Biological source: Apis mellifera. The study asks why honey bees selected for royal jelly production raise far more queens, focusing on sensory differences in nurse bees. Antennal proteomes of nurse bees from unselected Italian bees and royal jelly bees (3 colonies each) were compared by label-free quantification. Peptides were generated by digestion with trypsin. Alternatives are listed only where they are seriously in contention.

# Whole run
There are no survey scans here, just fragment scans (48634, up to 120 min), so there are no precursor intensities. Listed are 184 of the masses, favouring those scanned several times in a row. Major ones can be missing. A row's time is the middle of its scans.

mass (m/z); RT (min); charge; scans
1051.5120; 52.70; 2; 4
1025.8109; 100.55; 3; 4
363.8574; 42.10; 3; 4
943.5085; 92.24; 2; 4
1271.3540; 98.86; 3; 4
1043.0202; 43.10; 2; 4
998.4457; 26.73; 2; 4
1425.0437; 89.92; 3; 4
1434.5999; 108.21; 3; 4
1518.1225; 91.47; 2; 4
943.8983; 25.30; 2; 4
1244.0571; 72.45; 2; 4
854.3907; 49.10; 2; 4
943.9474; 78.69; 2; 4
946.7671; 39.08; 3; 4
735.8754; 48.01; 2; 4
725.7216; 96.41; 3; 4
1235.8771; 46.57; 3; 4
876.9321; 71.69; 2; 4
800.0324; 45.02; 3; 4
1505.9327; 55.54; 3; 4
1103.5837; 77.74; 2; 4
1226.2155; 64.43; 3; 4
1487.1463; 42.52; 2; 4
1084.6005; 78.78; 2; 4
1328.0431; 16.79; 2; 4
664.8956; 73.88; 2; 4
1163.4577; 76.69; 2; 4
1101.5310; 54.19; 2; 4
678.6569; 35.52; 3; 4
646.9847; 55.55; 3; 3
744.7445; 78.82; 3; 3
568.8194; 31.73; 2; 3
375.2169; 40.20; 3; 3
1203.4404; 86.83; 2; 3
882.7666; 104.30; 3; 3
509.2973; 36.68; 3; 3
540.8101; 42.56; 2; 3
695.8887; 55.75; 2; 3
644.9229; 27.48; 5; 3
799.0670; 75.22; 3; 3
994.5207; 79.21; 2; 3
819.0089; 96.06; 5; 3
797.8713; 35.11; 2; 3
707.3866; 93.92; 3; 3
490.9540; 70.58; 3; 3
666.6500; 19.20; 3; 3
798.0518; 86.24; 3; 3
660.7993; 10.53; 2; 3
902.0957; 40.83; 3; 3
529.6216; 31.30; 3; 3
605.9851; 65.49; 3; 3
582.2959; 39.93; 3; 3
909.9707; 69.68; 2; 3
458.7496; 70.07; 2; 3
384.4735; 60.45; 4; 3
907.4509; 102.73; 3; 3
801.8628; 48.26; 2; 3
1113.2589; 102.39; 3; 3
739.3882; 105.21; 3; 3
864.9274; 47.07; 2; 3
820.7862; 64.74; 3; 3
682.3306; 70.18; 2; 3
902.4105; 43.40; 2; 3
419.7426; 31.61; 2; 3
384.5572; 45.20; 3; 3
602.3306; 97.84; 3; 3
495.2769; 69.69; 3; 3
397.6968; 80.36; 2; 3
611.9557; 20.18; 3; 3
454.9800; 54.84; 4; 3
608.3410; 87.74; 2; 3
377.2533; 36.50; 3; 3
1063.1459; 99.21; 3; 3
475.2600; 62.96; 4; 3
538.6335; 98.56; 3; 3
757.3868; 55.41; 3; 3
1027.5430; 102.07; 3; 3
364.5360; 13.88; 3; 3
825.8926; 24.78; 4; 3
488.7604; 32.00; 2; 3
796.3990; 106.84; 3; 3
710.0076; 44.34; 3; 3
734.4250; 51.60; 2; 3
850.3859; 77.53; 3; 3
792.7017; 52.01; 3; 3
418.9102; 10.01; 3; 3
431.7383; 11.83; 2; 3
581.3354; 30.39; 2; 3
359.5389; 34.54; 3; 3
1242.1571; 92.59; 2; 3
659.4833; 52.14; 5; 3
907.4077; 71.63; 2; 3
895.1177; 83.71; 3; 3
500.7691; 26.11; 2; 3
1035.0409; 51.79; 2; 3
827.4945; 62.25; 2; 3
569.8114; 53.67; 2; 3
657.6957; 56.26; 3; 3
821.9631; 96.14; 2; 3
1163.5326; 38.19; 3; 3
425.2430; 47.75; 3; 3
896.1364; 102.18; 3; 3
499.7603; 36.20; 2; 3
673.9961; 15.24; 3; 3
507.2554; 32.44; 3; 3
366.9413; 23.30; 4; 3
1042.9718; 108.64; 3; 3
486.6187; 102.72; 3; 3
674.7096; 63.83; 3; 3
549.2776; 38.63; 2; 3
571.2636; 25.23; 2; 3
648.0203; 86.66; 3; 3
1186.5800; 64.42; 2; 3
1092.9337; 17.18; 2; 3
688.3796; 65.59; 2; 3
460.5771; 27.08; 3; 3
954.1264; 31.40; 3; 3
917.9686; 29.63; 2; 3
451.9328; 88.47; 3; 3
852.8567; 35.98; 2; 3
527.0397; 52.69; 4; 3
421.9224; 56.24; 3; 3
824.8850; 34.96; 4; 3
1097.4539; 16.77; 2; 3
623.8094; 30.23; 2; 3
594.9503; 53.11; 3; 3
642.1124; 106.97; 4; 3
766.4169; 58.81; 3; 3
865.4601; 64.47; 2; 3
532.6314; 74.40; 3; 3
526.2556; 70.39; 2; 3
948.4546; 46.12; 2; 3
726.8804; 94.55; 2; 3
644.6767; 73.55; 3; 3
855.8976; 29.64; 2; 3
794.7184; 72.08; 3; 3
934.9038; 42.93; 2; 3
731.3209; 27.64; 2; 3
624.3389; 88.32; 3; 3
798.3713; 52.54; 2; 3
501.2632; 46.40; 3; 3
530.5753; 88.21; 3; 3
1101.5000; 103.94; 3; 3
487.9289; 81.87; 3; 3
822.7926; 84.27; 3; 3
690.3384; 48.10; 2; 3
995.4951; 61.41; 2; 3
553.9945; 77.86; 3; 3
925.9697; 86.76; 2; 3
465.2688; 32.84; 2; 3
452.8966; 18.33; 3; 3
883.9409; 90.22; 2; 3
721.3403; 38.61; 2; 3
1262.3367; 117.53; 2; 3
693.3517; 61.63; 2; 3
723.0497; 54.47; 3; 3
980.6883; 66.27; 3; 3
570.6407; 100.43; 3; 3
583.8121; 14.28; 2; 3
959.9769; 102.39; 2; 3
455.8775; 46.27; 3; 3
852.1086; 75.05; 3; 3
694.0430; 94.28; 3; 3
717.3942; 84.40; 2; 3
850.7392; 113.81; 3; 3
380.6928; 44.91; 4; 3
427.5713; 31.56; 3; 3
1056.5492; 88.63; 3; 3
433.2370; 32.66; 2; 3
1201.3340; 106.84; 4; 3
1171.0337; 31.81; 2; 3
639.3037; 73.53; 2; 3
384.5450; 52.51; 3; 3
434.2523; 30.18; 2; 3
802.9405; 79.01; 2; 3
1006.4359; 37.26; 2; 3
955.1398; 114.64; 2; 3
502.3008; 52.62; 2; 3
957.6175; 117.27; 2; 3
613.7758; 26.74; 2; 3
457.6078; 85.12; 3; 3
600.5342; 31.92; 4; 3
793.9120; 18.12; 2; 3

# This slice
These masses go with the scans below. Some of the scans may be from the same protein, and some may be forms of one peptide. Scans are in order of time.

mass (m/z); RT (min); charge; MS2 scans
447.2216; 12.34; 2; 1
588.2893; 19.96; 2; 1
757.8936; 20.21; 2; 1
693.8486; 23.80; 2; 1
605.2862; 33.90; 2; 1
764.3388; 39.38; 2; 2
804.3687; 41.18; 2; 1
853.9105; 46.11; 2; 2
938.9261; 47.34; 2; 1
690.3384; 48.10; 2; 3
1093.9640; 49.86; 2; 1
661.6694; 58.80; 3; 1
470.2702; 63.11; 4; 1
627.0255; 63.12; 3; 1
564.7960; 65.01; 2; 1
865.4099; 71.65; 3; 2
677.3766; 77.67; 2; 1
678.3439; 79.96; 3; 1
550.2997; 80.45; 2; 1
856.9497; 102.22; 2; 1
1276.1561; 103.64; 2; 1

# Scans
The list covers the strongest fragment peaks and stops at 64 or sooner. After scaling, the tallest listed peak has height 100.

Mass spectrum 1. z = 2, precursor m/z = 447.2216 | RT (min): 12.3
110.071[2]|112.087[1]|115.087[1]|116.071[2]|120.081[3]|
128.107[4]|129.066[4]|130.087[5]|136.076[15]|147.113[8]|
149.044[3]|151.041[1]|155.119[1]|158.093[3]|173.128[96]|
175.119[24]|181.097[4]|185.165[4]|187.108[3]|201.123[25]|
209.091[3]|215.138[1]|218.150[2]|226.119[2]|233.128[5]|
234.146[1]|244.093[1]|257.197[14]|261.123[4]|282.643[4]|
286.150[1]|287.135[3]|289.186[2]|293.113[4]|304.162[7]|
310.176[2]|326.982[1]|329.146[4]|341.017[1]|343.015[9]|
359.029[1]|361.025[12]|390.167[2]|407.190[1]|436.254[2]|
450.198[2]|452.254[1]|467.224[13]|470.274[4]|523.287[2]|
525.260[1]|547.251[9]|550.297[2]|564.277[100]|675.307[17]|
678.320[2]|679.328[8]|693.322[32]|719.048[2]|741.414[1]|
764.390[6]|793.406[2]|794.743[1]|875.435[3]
Best candidate: SLEPYER
Confidence: secure, 99%
Matched peaks:
- 564.277: y4
- 173.128: a2
- 693.322: y5
- 201.123: b2
- 175.119: y1
- 675.307: y5-H2O
- 136.076: immonium Y
- 467.224: y3
- 547.251: y4-NH3
- 304.162: y2
- 233.128: internal PY-CO
- 293.113: internal YE
- 282.643: y4 2+
- 261.123: internal PY
- 287.135: y2-NH3
- 158.093: y1-NH3
- 450.198: y3-NH3
- 390.167: internal EPY
- 286.150: y2-H2O
- 112.087: immonium R-NH3

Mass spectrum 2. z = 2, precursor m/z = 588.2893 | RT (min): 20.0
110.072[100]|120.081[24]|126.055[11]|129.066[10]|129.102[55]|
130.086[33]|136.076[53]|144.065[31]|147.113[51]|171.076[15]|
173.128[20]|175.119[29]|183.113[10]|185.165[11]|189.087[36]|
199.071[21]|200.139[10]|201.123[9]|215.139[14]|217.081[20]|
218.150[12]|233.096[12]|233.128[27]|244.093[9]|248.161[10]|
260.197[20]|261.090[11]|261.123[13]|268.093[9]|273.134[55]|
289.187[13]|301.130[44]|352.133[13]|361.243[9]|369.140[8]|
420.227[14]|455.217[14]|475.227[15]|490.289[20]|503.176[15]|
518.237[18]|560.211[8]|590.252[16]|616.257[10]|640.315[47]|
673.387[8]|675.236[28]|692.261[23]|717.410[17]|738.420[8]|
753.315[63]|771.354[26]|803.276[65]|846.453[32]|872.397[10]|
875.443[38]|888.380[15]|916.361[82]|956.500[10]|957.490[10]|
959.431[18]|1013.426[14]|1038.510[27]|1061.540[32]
Best candidate: HYSDGDQIIK
Confidence: secure, 99%
Matched peaks:
- 110.072: immonium H
- 129.102: y1-H2O
- 273.134: a2
- 136.076: immonium Y
- 147.113: y1
- 301.130: b2
- 875.443: y8
- 130.086: y1-NH3
- 675.236: b6
- 1038.510: y9
- 260.197: y2
- 560.211: b5
- 673.387: y6

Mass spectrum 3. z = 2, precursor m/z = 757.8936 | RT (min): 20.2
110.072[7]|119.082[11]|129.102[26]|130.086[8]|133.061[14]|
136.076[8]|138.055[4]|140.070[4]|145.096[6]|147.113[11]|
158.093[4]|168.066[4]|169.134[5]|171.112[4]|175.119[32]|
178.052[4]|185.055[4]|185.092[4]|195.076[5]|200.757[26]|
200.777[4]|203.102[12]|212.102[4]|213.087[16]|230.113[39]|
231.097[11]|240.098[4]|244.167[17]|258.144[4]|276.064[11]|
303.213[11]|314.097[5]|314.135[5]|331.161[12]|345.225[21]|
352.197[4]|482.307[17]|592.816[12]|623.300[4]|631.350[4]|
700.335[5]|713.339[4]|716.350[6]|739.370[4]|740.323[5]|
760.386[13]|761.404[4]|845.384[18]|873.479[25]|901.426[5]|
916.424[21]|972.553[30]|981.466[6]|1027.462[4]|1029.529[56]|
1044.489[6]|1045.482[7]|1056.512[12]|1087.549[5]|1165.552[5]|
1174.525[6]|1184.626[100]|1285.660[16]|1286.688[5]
Best candidate: TQTPDVIENVDRK
Confidence: secure, 99%
Matched peaks:
- 1184.626: y10
- 230.113: b2
- 972.553: y8
- 129.102: y1-H2O
- 873.479: y7
- 213.087: b2-NH3
- 1285.660: y11
- 760.386: y6
- 331.161: b3
- 592.816: y10 2+
- 303.213: y2
- 147.113: y1
- 130.086: y1-NH3
- 314.135: b3-NH3
- 631.350: y5
- 212.102: b2-H2O

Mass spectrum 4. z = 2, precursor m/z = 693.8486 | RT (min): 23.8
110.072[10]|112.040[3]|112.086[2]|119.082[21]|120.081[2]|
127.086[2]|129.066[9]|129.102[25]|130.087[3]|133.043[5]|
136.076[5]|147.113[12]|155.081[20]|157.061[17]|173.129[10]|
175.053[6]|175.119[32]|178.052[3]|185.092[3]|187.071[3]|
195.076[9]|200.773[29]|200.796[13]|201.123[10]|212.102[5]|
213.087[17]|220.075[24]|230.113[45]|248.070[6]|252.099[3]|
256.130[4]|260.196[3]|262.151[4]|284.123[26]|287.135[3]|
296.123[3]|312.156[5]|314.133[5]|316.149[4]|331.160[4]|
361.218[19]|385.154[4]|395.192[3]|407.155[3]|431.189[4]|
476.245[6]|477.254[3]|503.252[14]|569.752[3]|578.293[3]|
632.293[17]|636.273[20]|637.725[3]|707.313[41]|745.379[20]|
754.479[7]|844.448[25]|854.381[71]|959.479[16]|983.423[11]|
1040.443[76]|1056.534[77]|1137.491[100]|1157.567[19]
Relative to scan 3, the neutral mass is about 128.09 Da lighter. Shared peaks include that scan's b2 and b3. Shifted by that mass: that scan's y2 to 175.119 (y1 here), y5 to 503.252 (y4 here), y6 to 632.293 (y5 here), y7 to 745.379 (y6 here), y8 to 844.448 (y7 here).
Best candidate: TQTPDVIENVDR
Confidence: secure, 99%
Matched peaks:
- 1056.534: y9
- 230.113: b2
- 175.119: y1
- 844.448: y7
- 745.379: y6
- 1157.567: y10
- 213.087: b2-NH3
- 632.293: y5
- 959.479: y8
- 503.252: y4
- 312.156: internal PDV
- 212.102: b2-H2O
- 314.133: b3-NH3
- 331.160: b3
- 112.086: immonium R-NH3
Probable second peptide in the scan: C(+57.02)SPGEFAC(+57.02)DVSR/2 at m/z 692.79, with b2 248.070, y2 262.151, y3 361.218, y4 476.245, y5 636.273, y6 707.313, y7 854.381, y8 983.423, y9 1040.443, y10 1137.491

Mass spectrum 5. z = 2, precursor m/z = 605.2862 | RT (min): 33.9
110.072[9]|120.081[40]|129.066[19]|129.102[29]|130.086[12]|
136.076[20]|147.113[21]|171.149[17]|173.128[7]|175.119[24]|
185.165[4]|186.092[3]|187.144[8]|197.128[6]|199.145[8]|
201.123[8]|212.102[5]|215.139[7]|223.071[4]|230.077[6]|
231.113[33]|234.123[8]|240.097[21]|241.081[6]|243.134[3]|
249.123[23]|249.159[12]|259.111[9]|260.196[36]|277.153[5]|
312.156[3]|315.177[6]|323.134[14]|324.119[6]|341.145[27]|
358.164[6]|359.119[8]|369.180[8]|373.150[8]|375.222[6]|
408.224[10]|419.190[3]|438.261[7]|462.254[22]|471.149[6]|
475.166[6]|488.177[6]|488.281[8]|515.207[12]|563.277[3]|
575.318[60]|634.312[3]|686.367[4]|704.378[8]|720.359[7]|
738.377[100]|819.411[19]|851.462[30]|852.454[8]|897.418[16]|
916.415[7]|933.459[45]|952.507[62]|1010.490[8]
Best candidate: EFNDEISDLK
Confidence: secure, 99%
Matched peaks:
- 933.459: y8
- 120.081: immonium F
- 260.196: y2
- 129.102: y1-H2O
- 249.123: a2
- 462.254: y4
- 147.113: y1
- 819.411: y7
- 130.086: y1-NH3
- 259.111: b2-H2O
- 373.150: b3-H2O
- 359.119: internal NDE
- 704.378: y6
- 916.415: y8-NH3
- 488.177: b4-H2O
- 375.222: y3
- 686.367: y6-H2O
Probable second peptide in the scan: EQTLYSLAER/2 at m/z 605.31, with y1 175.119, y4 488.281, y6 738.377, y7 851.462, y8 952.507

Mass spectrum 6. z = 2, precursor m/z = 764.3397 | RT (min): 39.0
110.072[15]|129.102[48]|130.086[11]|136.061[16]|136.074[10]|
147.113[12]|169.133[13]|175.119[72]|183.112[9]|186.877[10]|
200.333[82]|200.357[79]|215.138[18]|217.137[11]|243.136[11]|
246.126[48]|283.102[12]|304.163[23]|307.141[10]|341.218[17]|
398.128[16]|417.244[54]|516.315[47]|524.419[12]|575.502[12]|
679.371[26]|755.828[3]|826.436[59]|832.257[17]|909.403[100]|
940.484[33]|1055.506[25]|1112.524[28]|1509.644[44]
Best candidate: QGDDGDNFYVIER
Confidence: secure, 99%
Matched peaks:
- 175.119: y1
- 826.436: y6
- 417.244: y3
- 516.315: y4
- 940.484: y7
- 1112.524: y9
- 679.371: y5
- 1055.506: y8
- 304.163: y2
- 398.128: b4-H2O
- 283.102: b3-H2O
- 136.074: immonium Y
- 755.828: prec-NH3 2+

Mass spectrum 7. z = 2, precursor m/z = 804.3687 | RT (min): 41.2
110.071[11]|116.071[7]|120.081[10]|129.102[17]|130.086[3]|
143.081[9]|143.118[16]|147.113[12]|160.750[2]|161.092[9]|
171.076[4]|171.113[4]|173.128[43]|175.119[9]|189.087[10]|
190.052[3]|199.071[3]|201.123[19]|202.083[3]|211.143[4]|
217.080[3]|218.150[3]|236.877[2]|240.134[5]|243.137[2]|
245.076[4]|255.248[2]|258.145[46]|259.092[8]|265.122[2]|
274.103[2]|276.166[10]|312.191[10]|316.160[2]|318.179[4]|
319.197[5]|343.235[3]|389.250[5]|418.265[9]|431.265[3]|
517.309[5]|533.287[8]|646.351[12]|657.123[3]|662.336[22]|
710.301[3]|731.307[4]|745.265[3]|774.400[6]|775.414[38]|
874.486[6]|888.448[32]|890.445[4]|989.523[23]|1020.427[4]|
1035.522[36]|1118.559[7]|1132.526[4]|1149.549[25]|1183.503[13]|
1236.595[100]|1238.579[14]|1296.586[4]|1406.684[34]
Best candidate: STGDEEDVIEDVTAK
Confidence: secure, 99%
Matched peaks:
- 775.414: y7
- 989.523: y9
- 662.336: y6
- 201.123: y2-NH3
- 129.102: y1-H2O
- 147.113: y1
- 189.087: b2
- 161.092: a2
- 418.265: y4
- 533.287: y5
- 1118.559: y10
- 874.486: y8
- 319.197: y3
- 171.076: b2-H2O
- 130.086: y1-NH3
- 218.150: y2
- 274.103: internal TGD

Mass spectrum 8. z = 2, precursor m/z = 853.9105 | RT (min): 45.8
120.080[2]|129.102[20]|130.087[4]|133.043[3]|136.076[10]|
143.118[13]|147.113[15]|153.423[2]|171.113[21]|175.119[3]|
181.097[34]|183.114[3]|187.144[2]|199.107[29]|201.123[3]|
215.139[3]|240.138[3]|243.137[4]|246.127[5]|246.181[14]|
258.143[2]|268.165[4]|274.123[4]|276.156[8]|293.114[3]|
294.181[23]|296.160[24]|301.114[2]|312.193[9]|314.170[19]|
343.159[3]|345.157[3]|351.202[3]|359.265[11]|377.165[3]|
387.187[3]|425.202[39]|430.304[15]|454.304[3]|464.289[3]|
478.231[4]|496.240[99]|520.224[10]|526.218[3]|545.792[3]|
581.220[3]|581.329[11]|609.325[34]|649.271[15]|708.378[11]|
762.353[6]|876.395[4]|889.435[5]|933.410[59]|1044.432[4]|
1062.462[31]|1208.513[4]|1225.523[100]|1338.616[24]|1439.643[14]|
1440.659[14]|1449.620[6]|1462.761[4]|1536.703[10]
Best candidate: GIPTIYEGNLEDEEK
Confidence: secure, 99%
Matched peaks:
- 1225.523: y10
- 933.410: y8
- 181.097: internal PT-H2O
- 1062.462: y9
- 199.107: internal PT
- 1338.616: y11
- 294.181: internal IPT-H2O
- 171.113: b2
- 129.102: y1-H2O
- 649.271: y5
- 147.113: y1
- 1439.643: y12
- 143.118: a2
- 136.076: immonium Y
- 1536.703: y13
- 520.224: y4
- 312.193: internal IPT
- 276.156: y2
- 762.353: y6
- 130.087: y1-NH3
- 1208.513: y10-NH3
- 876.395: y7
- 268.165: b3
- 215.139: internal TI
- 293.114: internal YE
- 387.187: y3-H2O
- 464.289: b5-H2O
- 351.202: b4-H2O
- 301.114: internal EGN
- 258.143: y2-H2O
- 187.144: internal TI-CO

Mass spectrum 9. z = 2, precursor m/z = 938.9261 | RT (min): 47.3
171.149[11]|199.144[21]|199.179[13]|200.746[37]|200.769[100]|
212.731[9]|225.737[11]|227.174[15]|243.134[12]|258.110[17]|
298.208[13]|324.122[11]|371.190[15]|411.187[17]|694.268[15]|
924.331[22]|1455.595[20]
Best candidate: ILQELENIDDEC(+57.02)EEK
Confidence: uncertain, 60%
Alternative assignments: another sequence or form [uncertain, 40%]
Matched peaks:
- 924.331: y7
- 227.174: b2
- 694.268: y5
- 199.179: a2

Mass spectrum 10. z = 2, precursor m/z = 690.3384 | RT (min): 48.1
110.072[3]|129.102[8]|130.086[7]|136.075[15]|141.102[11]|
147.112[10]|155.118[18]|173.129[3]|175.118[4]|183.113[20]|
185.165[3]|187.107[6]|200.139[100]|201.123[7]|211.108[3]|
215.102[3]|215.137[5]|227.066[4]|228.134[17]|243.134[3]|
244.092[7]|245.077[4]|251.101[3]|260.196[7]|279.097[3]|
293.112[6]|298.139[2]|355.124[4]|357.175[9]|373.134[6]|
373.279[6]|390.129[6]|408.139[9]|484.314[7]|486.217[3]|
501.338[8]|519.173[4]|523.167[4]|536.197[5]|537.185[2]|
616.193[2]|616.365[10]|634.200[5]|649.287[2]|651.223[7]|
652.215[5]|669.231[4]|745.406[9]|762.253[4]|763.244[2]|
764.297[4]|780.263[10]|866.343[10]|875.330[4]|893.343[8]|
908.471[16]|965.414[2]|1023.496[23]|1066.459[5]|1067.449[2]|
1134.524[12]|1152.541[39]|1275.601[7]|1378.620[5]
Best candidate: NIEDYEDQIIK
Confidence: secure, 99%
Matched peaks:
- 200.139: a2
- 1152.541: y9
- 1023.496: y8
- 228.134: b2
- 908.471: y7
- 136.075: immonium Y
- 1134.524: y9-H2O
- 147.112: y1
- 616.365: y5
- 408.139: internal EDY
- 357.175: b3
- 745.406: y6
- 501.338: y4
- 129.102: y1-H2O
- 260.196: y2
- 244.092: internal DQ
- 130.086: y1-NH3
- 484.314: y4-NH3
- 373.134: internal EDQ
- 390.129: internal EDY-H2O
- 293.112: internal YE
- 373.279: y3
- 536.197: internal YEDQ
- 215.137: internal IE-CO
- 355.124: internal EDQ-H2O
- 245.077: internal ED
- 523.167: internal DYED
- 227.066: internal ED-H2O
- 486.217: internal EDQI
- 279.097: internal DY
- 243.134: internal IE
- 251.101: internal DY-CO
- 211.108: b2-NH3
- 537.185: internal EDYE

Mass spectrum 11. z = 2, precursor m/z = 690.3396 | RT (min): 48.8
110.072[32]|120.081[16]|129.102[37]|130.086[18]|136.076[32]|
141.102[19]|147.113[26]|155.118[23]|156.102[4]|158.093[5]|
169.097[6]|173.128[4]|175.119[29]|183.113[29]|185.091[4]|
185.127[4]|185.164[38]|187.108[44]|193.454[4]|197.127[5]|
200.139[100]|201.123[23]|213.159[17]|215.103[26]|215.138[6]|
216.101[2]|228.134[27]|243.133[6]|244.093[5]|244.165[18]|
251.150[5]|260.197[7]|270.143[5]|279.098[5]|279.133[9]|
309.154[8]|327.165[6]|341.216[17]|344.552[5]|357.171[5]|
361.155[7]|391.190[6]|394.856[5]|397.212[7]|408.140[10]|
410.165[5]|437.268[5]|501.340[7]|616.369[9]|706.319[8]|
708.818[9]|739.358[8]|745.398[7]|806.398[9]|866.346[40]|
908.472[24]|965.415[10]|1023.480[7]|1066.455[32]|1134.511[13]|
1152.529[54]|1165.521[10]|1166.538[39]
Same precursor as scan 10. Shared peaks include that scan's y1, y2, y4, y5, y6, y7, y8 and y9.
Best candidate: NIEDYEDQIIK
Confidence: secure, 99%
Matched peaks:
- 200.139: a2
- 1152.529: y9
- 129.102: y1-H2O
- 136.076: immonium Y
- 228.134: b2
- 147.113: y1
- 908.472: y7
- 130.086: y1-NH3
- 1134.511: y9-H2O
- 408.140: internal EDY
- 616.369: y5
- 1023.480: y8
- 501.340: y4
- 260.197: y2
- 745.398: y6
- 357.171: b3

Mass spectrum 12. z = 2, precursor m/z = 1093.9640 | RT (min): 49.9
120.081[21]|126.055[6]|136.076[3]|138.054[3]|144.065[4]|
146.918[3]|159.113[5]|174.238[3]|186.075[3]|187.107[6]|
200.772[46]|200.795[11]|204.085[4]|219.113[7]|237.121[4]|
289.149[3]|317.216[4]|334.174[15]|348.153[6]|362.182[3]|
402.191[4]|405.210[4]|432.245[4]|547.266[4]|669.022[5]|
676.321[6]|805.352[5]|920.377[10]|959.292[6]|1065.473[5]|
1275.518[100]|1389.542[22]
Best candidate: SVFAETYNPEEDEEDDGLK
Confidence: secure, 99%
Matched peaks:
- 1275.518: y11
- 1389.542: y12
- 120.081: immonium F
- 334.174: b3
- 920.377: y8
- 219.113: internal FA
- 676.321: y6
- 187.107: b2
- 348.153: internal FAE
- 805.352: y7
- 159.113: a2
- 405.210: b4
- 317.216: y3
- 432.245: y4
- 547.266: y5
- 136.076: immonium Y

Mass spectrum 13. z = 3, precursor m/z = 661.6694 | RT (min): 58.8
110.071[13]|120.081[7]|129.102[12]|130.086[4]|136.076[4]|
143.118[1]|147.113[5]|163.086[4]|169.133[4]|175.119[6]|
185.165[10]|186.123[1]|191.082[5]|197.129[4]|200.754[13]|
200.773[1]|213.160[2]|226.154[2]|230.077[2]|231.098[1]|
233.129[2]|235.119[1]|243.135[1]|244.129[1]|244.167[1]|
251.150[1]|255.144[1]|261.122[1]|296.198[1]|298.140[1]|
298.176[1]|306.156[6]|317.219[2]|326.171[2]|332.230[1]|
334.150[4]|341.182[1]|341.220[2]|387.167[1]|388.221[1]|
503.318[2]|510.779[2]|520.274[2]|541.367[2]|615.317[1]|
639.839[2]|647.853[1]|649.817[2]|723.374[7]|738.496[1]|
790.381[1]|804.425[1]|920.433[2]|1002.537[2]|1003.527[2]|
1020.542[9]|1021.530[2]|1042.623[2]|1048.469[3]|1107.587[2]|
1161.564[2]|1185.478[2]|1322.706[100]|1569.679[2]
Best candidate: VLTEIEHIDDEADSVGIK
Confidence: probable, 90%
Matched peaks:
- 110.071: immonium H
- 129.102: y1-H2O
- 185.165: a2
- 147.113: y1
- 130.086: y1-NH3
- 649.817: y12 2+
- 1161.564: y11
- 317.219: y3
- 503.318: y5
- 213.160: b2
- 804.425: b7-H2O
- 296.198: b3-H2O

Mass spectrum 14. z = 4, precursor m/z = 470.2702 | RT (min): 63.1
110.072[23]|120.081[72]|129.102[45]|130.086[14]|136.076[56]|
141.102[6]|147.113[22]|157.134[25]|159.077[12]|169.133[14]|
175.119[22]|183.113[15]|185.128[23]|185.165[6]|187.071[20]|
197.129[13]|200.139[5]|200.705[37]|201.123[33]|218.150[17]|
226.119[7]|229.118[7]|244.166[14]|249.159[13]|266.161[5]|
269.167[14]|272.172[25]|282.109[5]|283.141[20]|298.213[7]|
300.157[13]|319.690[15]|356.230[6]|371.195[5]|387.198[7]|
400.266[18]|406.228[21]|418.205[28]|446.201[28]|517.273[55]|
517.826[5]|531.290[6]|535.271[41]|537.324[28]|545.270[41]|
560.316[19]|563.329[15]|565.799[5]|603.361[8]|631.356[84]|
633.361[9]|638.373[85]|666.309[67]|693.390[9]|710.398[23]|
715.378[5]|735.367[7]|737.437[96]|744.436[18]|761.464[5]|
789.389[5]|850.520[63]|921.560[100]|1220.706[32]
Best candidate: VPAGGYLGELALVTHKPR
Confidence: secure, 99%
Matched peaks:
- 921.560: y8
- 737.437: y6
- 638.373: y5
- 850.520: y7
- 136.076: immonium Y
- 517.273: a6
- 545.270: b6
- 201.123: internal VT
- 1220.706: y11
- 446.201: internal PAGGY
- 537.324: y4
- 272.172: y2
- 157.134: internal LA-CO
- 110.072: immonium H
- 185.128: internal LA
- 175.119: y1
- 283.141: internal PAGG
- 187.071: internal GE
- 400.266: y3
- 183.113: internal VT-H2O
- 319.690: y5 2+
- 169.133: a2
- 269.167: y4 2+
- 300.157: internal LGE
- 197.129: b2
- 159.077: internal GE-CO
- 298.213: internal LAL
- 226.119: internal PAG
- 517.826: y9 2+
- 266.161: internal HK
- 715.378: b8
Probable second peptide in the scan: KGGLFGALMESTAK/3 at m/z 470.59, with y1 147.113, y2 218.150, b4 356.230, y4 406.228, y5 535.271, b6 560.316, b7 631.356, y6 666.309, b8 744.436

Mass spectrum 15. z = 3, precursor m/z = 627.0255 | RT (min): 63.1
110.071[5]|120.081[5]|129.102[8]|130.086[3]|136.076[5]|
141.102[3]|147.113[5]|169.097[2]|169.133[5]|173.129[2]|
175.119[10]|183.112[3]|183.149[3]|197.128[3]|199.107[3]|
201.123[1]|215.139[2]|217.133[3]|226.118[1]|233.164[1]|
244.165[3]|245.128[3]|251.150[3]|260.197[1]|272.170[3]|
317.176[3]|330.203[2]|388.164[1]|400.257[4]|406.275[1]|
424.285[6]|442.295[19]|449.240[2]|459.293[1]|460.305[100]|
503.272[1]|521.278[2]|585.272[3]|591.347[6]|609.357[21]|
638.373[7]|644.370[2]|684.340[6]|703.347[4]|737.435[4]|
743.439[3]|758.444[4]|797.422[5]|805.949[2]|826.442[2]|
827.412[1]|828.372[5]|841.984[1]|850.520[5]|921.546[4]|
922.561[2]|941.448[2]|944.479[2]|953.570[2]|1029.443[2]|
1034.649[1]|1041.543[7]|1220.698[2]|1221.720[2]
Best candidate: VPAGGYLGELALVTHKPR isolated at M+1
Confidence: secure, 99%
Matched peaks:
- 175.119: y1
- 638.373: y5
- 136.076: immonium Y
- 850.520: y7
- 797.422: y15-NH3 2+
- 169.133: a2
- 110.071: immonium H
- 921.546: y8
- 400.257: y3
- 737.435: y6
- 197.128: b2
- 272.170: y2
- 1220.698: y11
- 805.949: y15 2+
- 1034.649: y9

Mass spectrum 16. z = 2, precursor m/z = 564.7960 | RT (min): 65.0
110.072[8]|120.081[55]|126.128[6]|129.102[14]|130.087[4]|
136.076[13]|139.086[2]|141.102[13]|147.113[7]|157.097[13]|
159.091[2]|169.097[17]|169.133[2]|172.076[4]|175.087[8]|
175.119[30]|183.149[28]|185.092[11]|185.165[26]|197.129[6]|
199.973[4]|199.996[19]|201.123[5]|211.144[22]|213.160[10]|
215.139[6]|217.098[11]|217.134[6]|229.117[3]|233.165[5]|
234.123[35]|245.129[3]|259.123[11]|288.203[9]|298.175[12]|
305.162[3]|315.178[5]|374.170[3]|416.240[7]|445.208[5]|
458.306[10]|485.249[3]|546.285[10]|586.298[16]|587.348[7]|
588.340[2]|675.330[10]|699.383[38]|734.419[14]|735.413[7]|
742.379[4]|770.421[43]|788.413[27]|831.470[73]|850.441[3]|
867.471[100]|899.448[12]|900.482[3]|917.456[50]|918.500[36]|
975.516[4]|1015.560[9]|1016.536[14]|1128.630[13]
Best candidate: NFPALTYFR
Confidence: secure, 99%
Matched peaks:
- 867.471: y7
- 120.081: immonium F
- 770.421: y6
- 699.383: y5
- 234.123: a2
- 175.119: y1
- 586.298: y4
- 136.076: immonium Y
- 850.441: y7-NH3
- 305.162: y2-NH3
- 485.249: y3

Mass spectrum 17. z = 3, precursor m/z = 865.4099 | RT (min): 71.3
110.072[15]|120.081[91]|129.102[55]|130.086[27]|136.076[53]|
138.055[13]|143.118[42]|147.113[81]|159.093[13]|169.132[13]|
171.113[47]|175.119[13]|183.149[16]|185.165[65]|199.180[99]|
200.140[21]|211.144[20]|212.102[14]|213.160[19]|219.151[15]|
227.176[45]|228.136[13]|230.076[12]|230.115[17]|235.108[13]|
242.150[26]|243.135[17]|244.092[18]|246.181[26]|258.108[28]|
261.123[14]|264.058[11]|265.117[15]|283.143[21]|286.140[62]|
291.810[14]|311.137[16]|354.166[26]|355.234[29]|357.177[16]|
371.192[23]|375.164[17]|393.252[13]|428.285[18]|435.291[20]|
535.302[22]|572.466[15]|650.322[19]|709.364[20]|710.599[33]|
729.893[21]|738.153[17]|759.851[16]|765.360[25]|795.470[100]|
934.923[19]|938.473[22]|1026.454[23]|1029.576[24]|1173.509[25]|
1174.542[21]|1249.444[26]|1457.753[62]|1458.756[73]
Best candidate: ILQELENIDDEC(+57.02)EEKDIDFVK
Confidence: probable, 85%
Alternative assignments: another sequence or form [outside chance, 15%]
Matched peaks:
- 199.180: a2
- 120.081: immonium F
- 147.113: y1
- 129.102: y1-H2O
- 227.176: b2
- 355.234: b3
- 130.086: y1-NH3
- 246.181: y2
- 371.192: internal LQE
- 934.923: y15 2+
- 357.177: internal LEN
- 393.252: y3

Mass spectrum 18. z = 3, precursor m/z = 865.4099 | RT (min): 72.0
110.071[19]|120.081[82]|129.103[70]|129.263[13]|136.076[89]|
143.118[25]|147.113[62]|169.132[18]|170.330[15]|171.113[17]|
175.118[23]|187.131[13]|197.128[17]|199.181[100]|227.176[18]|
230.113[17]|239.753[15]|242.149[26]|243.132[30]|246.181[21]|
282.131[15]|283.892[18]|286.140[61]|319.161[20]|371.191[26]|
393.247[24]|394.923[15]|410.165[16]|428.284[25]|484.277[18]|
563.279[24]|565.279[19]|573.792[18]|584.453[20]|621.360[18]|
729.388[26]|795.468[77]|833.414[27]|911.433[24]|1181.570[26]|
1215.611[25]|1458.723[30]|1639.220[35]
The same precursor as scan 17. Shared peaks include that scan's b2, y1, y2 and y3.
Best candidate: ILQELENIDDEC(+57.02)EEKDIDFVK
Confidence: probable, 90%
Matched peaks:
- 199.181: a2
- 120.081: immonium F
- 129.103: y1-H2O
- 147.113: y1
- 371.191: internal LQE
- 393.247: y3
- 246.181: y2
- 621.360: y5
- 484.277: b4
- 227.176: b2
- 197.128: y3 2+

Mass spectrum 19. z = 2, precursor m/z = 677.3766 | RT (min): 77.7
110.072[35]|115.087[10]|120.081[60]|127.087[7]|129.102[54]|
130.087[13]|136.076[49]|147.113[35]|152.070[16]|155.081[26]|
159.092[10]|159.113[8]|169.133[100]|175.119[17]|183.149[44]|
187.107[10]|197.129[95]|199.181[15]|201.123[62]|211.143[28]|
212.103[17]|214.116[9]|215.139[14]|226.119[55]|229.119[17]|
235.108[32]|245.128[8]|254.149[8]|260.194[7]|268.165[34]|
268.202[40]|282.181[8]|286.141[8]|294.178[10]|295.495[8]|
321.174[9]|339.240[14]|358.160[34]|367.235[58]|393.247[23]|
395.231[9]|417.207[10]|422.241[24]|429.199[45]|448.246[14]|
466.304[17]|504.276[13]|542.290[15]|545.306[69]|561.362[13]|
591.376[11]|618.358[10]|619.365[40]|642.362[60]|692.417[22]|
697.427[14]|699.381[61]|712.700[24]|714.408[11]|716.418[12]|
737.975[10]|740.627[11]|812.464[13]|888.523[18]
Best candidate: DIEALIGPPPFGK
Confidence: secure, 99%
Matched peaks:
- 545.306: y5
- 201.123: a2
- 699.381: y7
- 120.081: immonium F
- 642.362: y6
- 129.102: y1-H2O
- 429.199: b4
- 147.113: y1
- 358.160: b3
- 268.165: internal IGP
- 229.119: b2
- 542.290: b5
- 812.464: y8
- 130.087: y1-NH3
- 187.107: y2-NH3

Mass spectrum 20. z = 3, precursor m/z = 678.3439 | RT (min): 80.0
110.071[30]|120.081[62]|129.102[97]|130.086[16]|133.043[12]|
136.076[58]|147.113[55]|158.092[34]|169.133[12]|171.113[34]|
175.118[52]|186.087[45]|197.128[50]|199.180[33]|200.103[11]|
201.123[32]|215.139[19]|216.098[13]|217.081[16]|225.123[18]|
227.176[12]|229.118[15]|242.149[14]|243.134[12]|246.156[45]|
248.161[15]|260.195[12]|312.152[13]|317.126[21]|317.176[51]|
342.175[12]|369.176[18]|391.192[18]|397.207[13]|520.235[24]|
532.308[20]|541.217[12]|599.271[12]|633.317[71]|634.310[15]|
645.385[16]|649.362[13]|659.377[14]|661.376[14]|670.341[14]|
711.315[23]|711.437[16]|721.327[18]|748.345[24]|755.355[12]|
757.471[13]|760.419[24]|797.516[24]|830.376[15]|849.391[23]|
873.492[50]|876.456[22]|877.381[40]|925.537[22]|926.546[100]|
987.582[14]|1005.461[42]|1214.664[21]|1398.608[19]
Best candidate: VNQWTSNVVEAC(+57.02)LGNLTK
Confidence: probable, 90%
Matched peaks:
- 129.102: y1-H2O
- 147.113: y1
- 876.456: y8
- 532.308: y5
- 130.086: y1-NH3
- 645.385: y6
- 248.161: y2
- 830.376: b7
- 133.043: immonium C(cam)
- 342.175: b3

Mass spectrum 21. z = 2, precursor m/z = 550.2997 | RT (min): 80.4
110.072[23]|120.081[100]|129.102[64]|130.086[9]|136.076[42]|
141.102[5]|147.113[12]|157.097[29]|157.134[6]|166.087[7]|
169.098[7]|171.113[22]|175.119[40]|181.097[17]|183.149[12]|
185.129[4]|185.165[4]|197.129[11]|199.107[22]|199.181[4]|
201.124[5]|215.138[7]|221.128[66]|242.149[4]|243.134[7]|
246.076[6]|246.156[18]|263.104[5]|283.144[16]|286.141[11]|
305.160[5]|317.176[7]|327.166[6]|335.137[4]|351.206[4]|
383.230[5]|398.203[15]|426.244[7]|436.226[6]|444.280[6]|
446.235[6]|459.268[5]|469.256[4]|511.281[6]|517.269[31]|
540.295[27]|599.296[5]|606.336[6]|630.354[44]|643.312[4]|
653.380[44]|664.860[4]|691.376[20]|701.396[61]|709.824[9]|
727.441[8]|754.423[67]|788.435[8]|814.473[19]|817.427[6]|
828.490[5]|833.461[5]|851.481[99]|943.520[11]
Best candidate: TFPTLAFFR
Confidence: probable, 95%
Matched peaks:
- 120.081: immonium F
- 851.481: y7
- 754.423: y6
- 221.128: a2
- 653.380: y5
- 175.119: y1
- 540.295: y4
- 199.107: internal PT
- 171.113: internal PT-CO
- 181.097: internal PT-H2O
- 197.129: internal TL-H2O
- 426.244: y7 2+
- 215.138: internal TL
- 157.134: internal LA-CO
- 383.230: internal PTLA
- 305.160: y2-NH3
- 185.129: internal LA
- 469.256: y3
Probable second peptide in the scan: GVELALAAEAR/2 at m/z 550.31, with b2 157.097, y2 246.156, b3 286.141, y4 446.235, y7 701.396, y9 943.520

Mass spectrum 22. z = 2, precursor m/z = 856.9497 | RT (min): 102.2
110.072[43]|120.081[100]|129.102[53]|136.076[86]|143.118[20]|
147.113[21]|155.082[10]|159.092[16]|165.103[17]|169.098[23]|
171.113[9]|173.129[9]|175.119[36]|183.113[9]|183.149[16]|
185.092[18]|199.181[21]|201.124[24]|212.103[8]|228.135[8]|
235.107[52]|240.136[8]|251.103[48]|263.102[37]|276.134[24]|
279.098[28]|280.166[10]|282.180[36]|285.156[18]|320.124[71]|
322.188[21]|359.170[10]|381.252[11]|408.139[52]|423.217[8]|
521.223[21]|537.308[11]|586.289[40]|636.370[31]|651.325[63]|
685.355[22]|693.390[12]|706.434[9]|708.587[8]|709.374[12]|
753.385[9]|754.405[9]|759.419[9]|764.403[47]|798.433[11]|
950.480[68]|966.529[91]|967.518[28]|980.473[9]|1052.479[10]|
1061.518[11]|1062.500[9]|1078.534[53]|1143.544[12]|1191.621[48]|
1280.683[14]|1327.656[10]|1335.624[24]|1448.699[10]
Best candidate: DFGINSLPAIVYFEK
Confidence: secure, 99%
Matched peaks:
- 120.081: immonium F
- 966.529: y8
- 136.076: immonium Y
- 320.124: b3
- 129.102: y1-H2O
- 235.107: a2
- 586.289: y4
- 263.102: b2
- 282.180: internal LPA
- 685.355: y5
- 147.113: y1
- 285.156: internal GIN
- 1280.683: y11
- 798.433: y6
- 381.252: internal PAIV
- 423.217: y3

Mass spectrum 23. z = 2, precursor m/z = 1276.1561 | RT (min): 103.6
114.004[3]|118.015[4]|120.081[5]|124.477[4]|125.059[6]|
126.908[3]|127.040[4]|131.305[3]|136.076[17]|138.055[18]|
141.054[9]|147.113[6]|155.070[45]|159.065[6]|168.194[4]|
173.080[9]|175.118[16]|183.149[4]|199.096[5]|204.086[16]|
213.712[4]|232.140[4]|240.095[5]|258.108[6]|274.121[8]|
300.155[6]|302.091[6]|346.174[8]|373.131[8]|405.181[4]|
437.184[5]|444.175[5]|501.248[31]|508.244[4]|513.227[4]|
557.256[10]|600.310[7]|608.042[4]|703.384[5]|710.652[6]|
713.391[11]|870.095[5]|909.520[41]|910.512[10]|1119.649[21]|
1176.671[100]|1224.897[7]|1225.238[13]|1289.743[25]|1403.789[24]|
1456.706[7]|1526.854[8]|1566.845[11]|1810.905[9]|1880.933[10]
Best candidate: IADEQLADEYNLGPLPVLVYYR
Confidence: secure, 99%
Matched peaks:
- 1176.671: y10
- 909.520: y7
- 501.248: y3
- 1289.743: y11
- 1403.789: y12
- 1119.649: y9
- 136.076: immonium Y
- 175.118: y1
- 713.391: y5
- 1566.845: y13
- 557.256: b5
- 1810.905: y15
- 373.131: internal DEQ
- 600.310: y4
- 258.108: internal EQ
- 300.155: b3
- 240.095: internal EQ-H2O

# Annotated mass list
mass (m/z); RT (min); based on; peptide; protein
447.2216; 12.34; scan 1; SLEPYER; cAMP-dependent protein kinase type II regulatory subunit (A0A7M7TEX3)
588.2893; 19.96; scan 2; HYSDGDQIIK; cAMP-dependent protein kinase type II regulatory subunit (A0A7M7TEX3)
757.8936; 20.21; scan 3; TQTPDVIENVDRK; Uncharacterized protein LOC413936 isoform X1 (A0A7M7L6D3)
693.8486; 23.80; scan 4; TQTPDVIENVDR; Uncharacterized protein LOC413936 isoform X1 (A0A7M7L6D3)
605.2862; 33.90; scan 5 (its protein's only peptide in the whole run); EFNDEISDLK; Restin homolog (A0A7M7GAZ3) (rests on one peptide)
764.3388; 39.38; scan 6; QGDDGDNFYVIER; cAMP-dependent protein kinase type II regulatory subunit (A0A7M7TEX3)
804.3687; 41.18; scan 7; STGDEEDVIEDVTAK; Uncharacterized protein LOC413936 isoform X1 (A0A7M7L6D3)
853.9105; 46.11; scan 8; GIPTIYEGNLEDEEK; Uncharacterized protein LOC413936 isoform X1 (A0A7M7L6D3)
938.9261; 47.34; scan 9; ILQELENIDDEC(+57.02)EEK (uncertain); Uncharacterized protein LOC413936 isoform X1 (A0A7M7L6D3), if the peptide is right
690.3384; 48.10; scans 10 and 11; NIEDYEDQIIK; cAMP-dependent protein kinase type II regulatory subunit (A0A7M7TEX3)
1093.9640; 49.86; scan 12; SVFAETYNPEEDEEDDGLK; cAMP-dependent protein kinase type II regulatory subunit (A0A7M7TEX3)
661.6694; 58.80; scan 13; VLTEIEHIDDEADSVGIK; Uncharacterized protein LOC413936 isoform X1 (A0A7M7L6D3)
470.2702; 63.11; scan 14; VPAGGYLGELALVTHKPR; cAMP-dependent protein kinase type II regulatory subunit (A0A7M7TEX3)
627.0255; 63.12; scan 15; VPAGGYLGELALVTHKPR isolated at M+1; cAMP-dependent protein kinase type II regulatory subunit (A0A7M7TEX3)
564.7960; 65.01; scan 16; NFPALTYFR; Uncharacterized protein LOC413936 isoform X1 (A0A7M7L6D3)
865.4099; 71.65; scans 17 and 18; ILQELENIDDEC(+57.02)EEKDIDFVK; Uncharacterized protein LOC413936 isoform X1 (A0A7M7L6D3)
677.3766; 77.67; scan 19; DIEALIGPPPFGK; Paraplegin (A0A7M7GRX6)
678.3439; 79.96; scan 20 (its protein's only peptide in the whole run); VNQWTSNVVEAC(+57.02)LGNLTK; Dynein light chain Tctex-type 1 (A0A7M7GV25) (rests on one peptide)
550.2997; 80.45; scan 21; TFPTLAFFR; Uncharacterized protein LOC413936 isoform X1 (A0A7M7L6D3)
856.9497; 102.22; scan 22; DFGINSLPAIVYFEK; Uncharacterized protein LOC413936 isoform X1 (A0A7M7L6D3)
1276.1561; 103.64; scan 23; IADEQLADEYNLGPLPVLVYYR; Uncharacterized protein LOC413936 isoform X1 (A0A7M7L6D3)

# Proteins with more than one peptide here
- Scans 1, 2, 6, 10, 11, 12, 14 and 15: 6 peptides of cAMP-dependent protein kinase type II regulatory subunit (409390, A0A7M7TEX3). These scans cover residues 85-103, 155-167, 251-257, 268-277, 310-327 and 361-371 of its 383 residues.
- Scans 3, 4, 7, 8, 13, 16, 17, 18, 21, 22 and 23: 10 peptides of Uncharacterized protein LOC413936 isoform X1 (LOC413936, A0A7M7L6D3). These scans cover residues 148-156, 255-276, 302-316, 372-386, 492-506, 799-807, 873-893, 941-953 and 1193-1210 of its 1770 residues. Scan 9 may belong here too.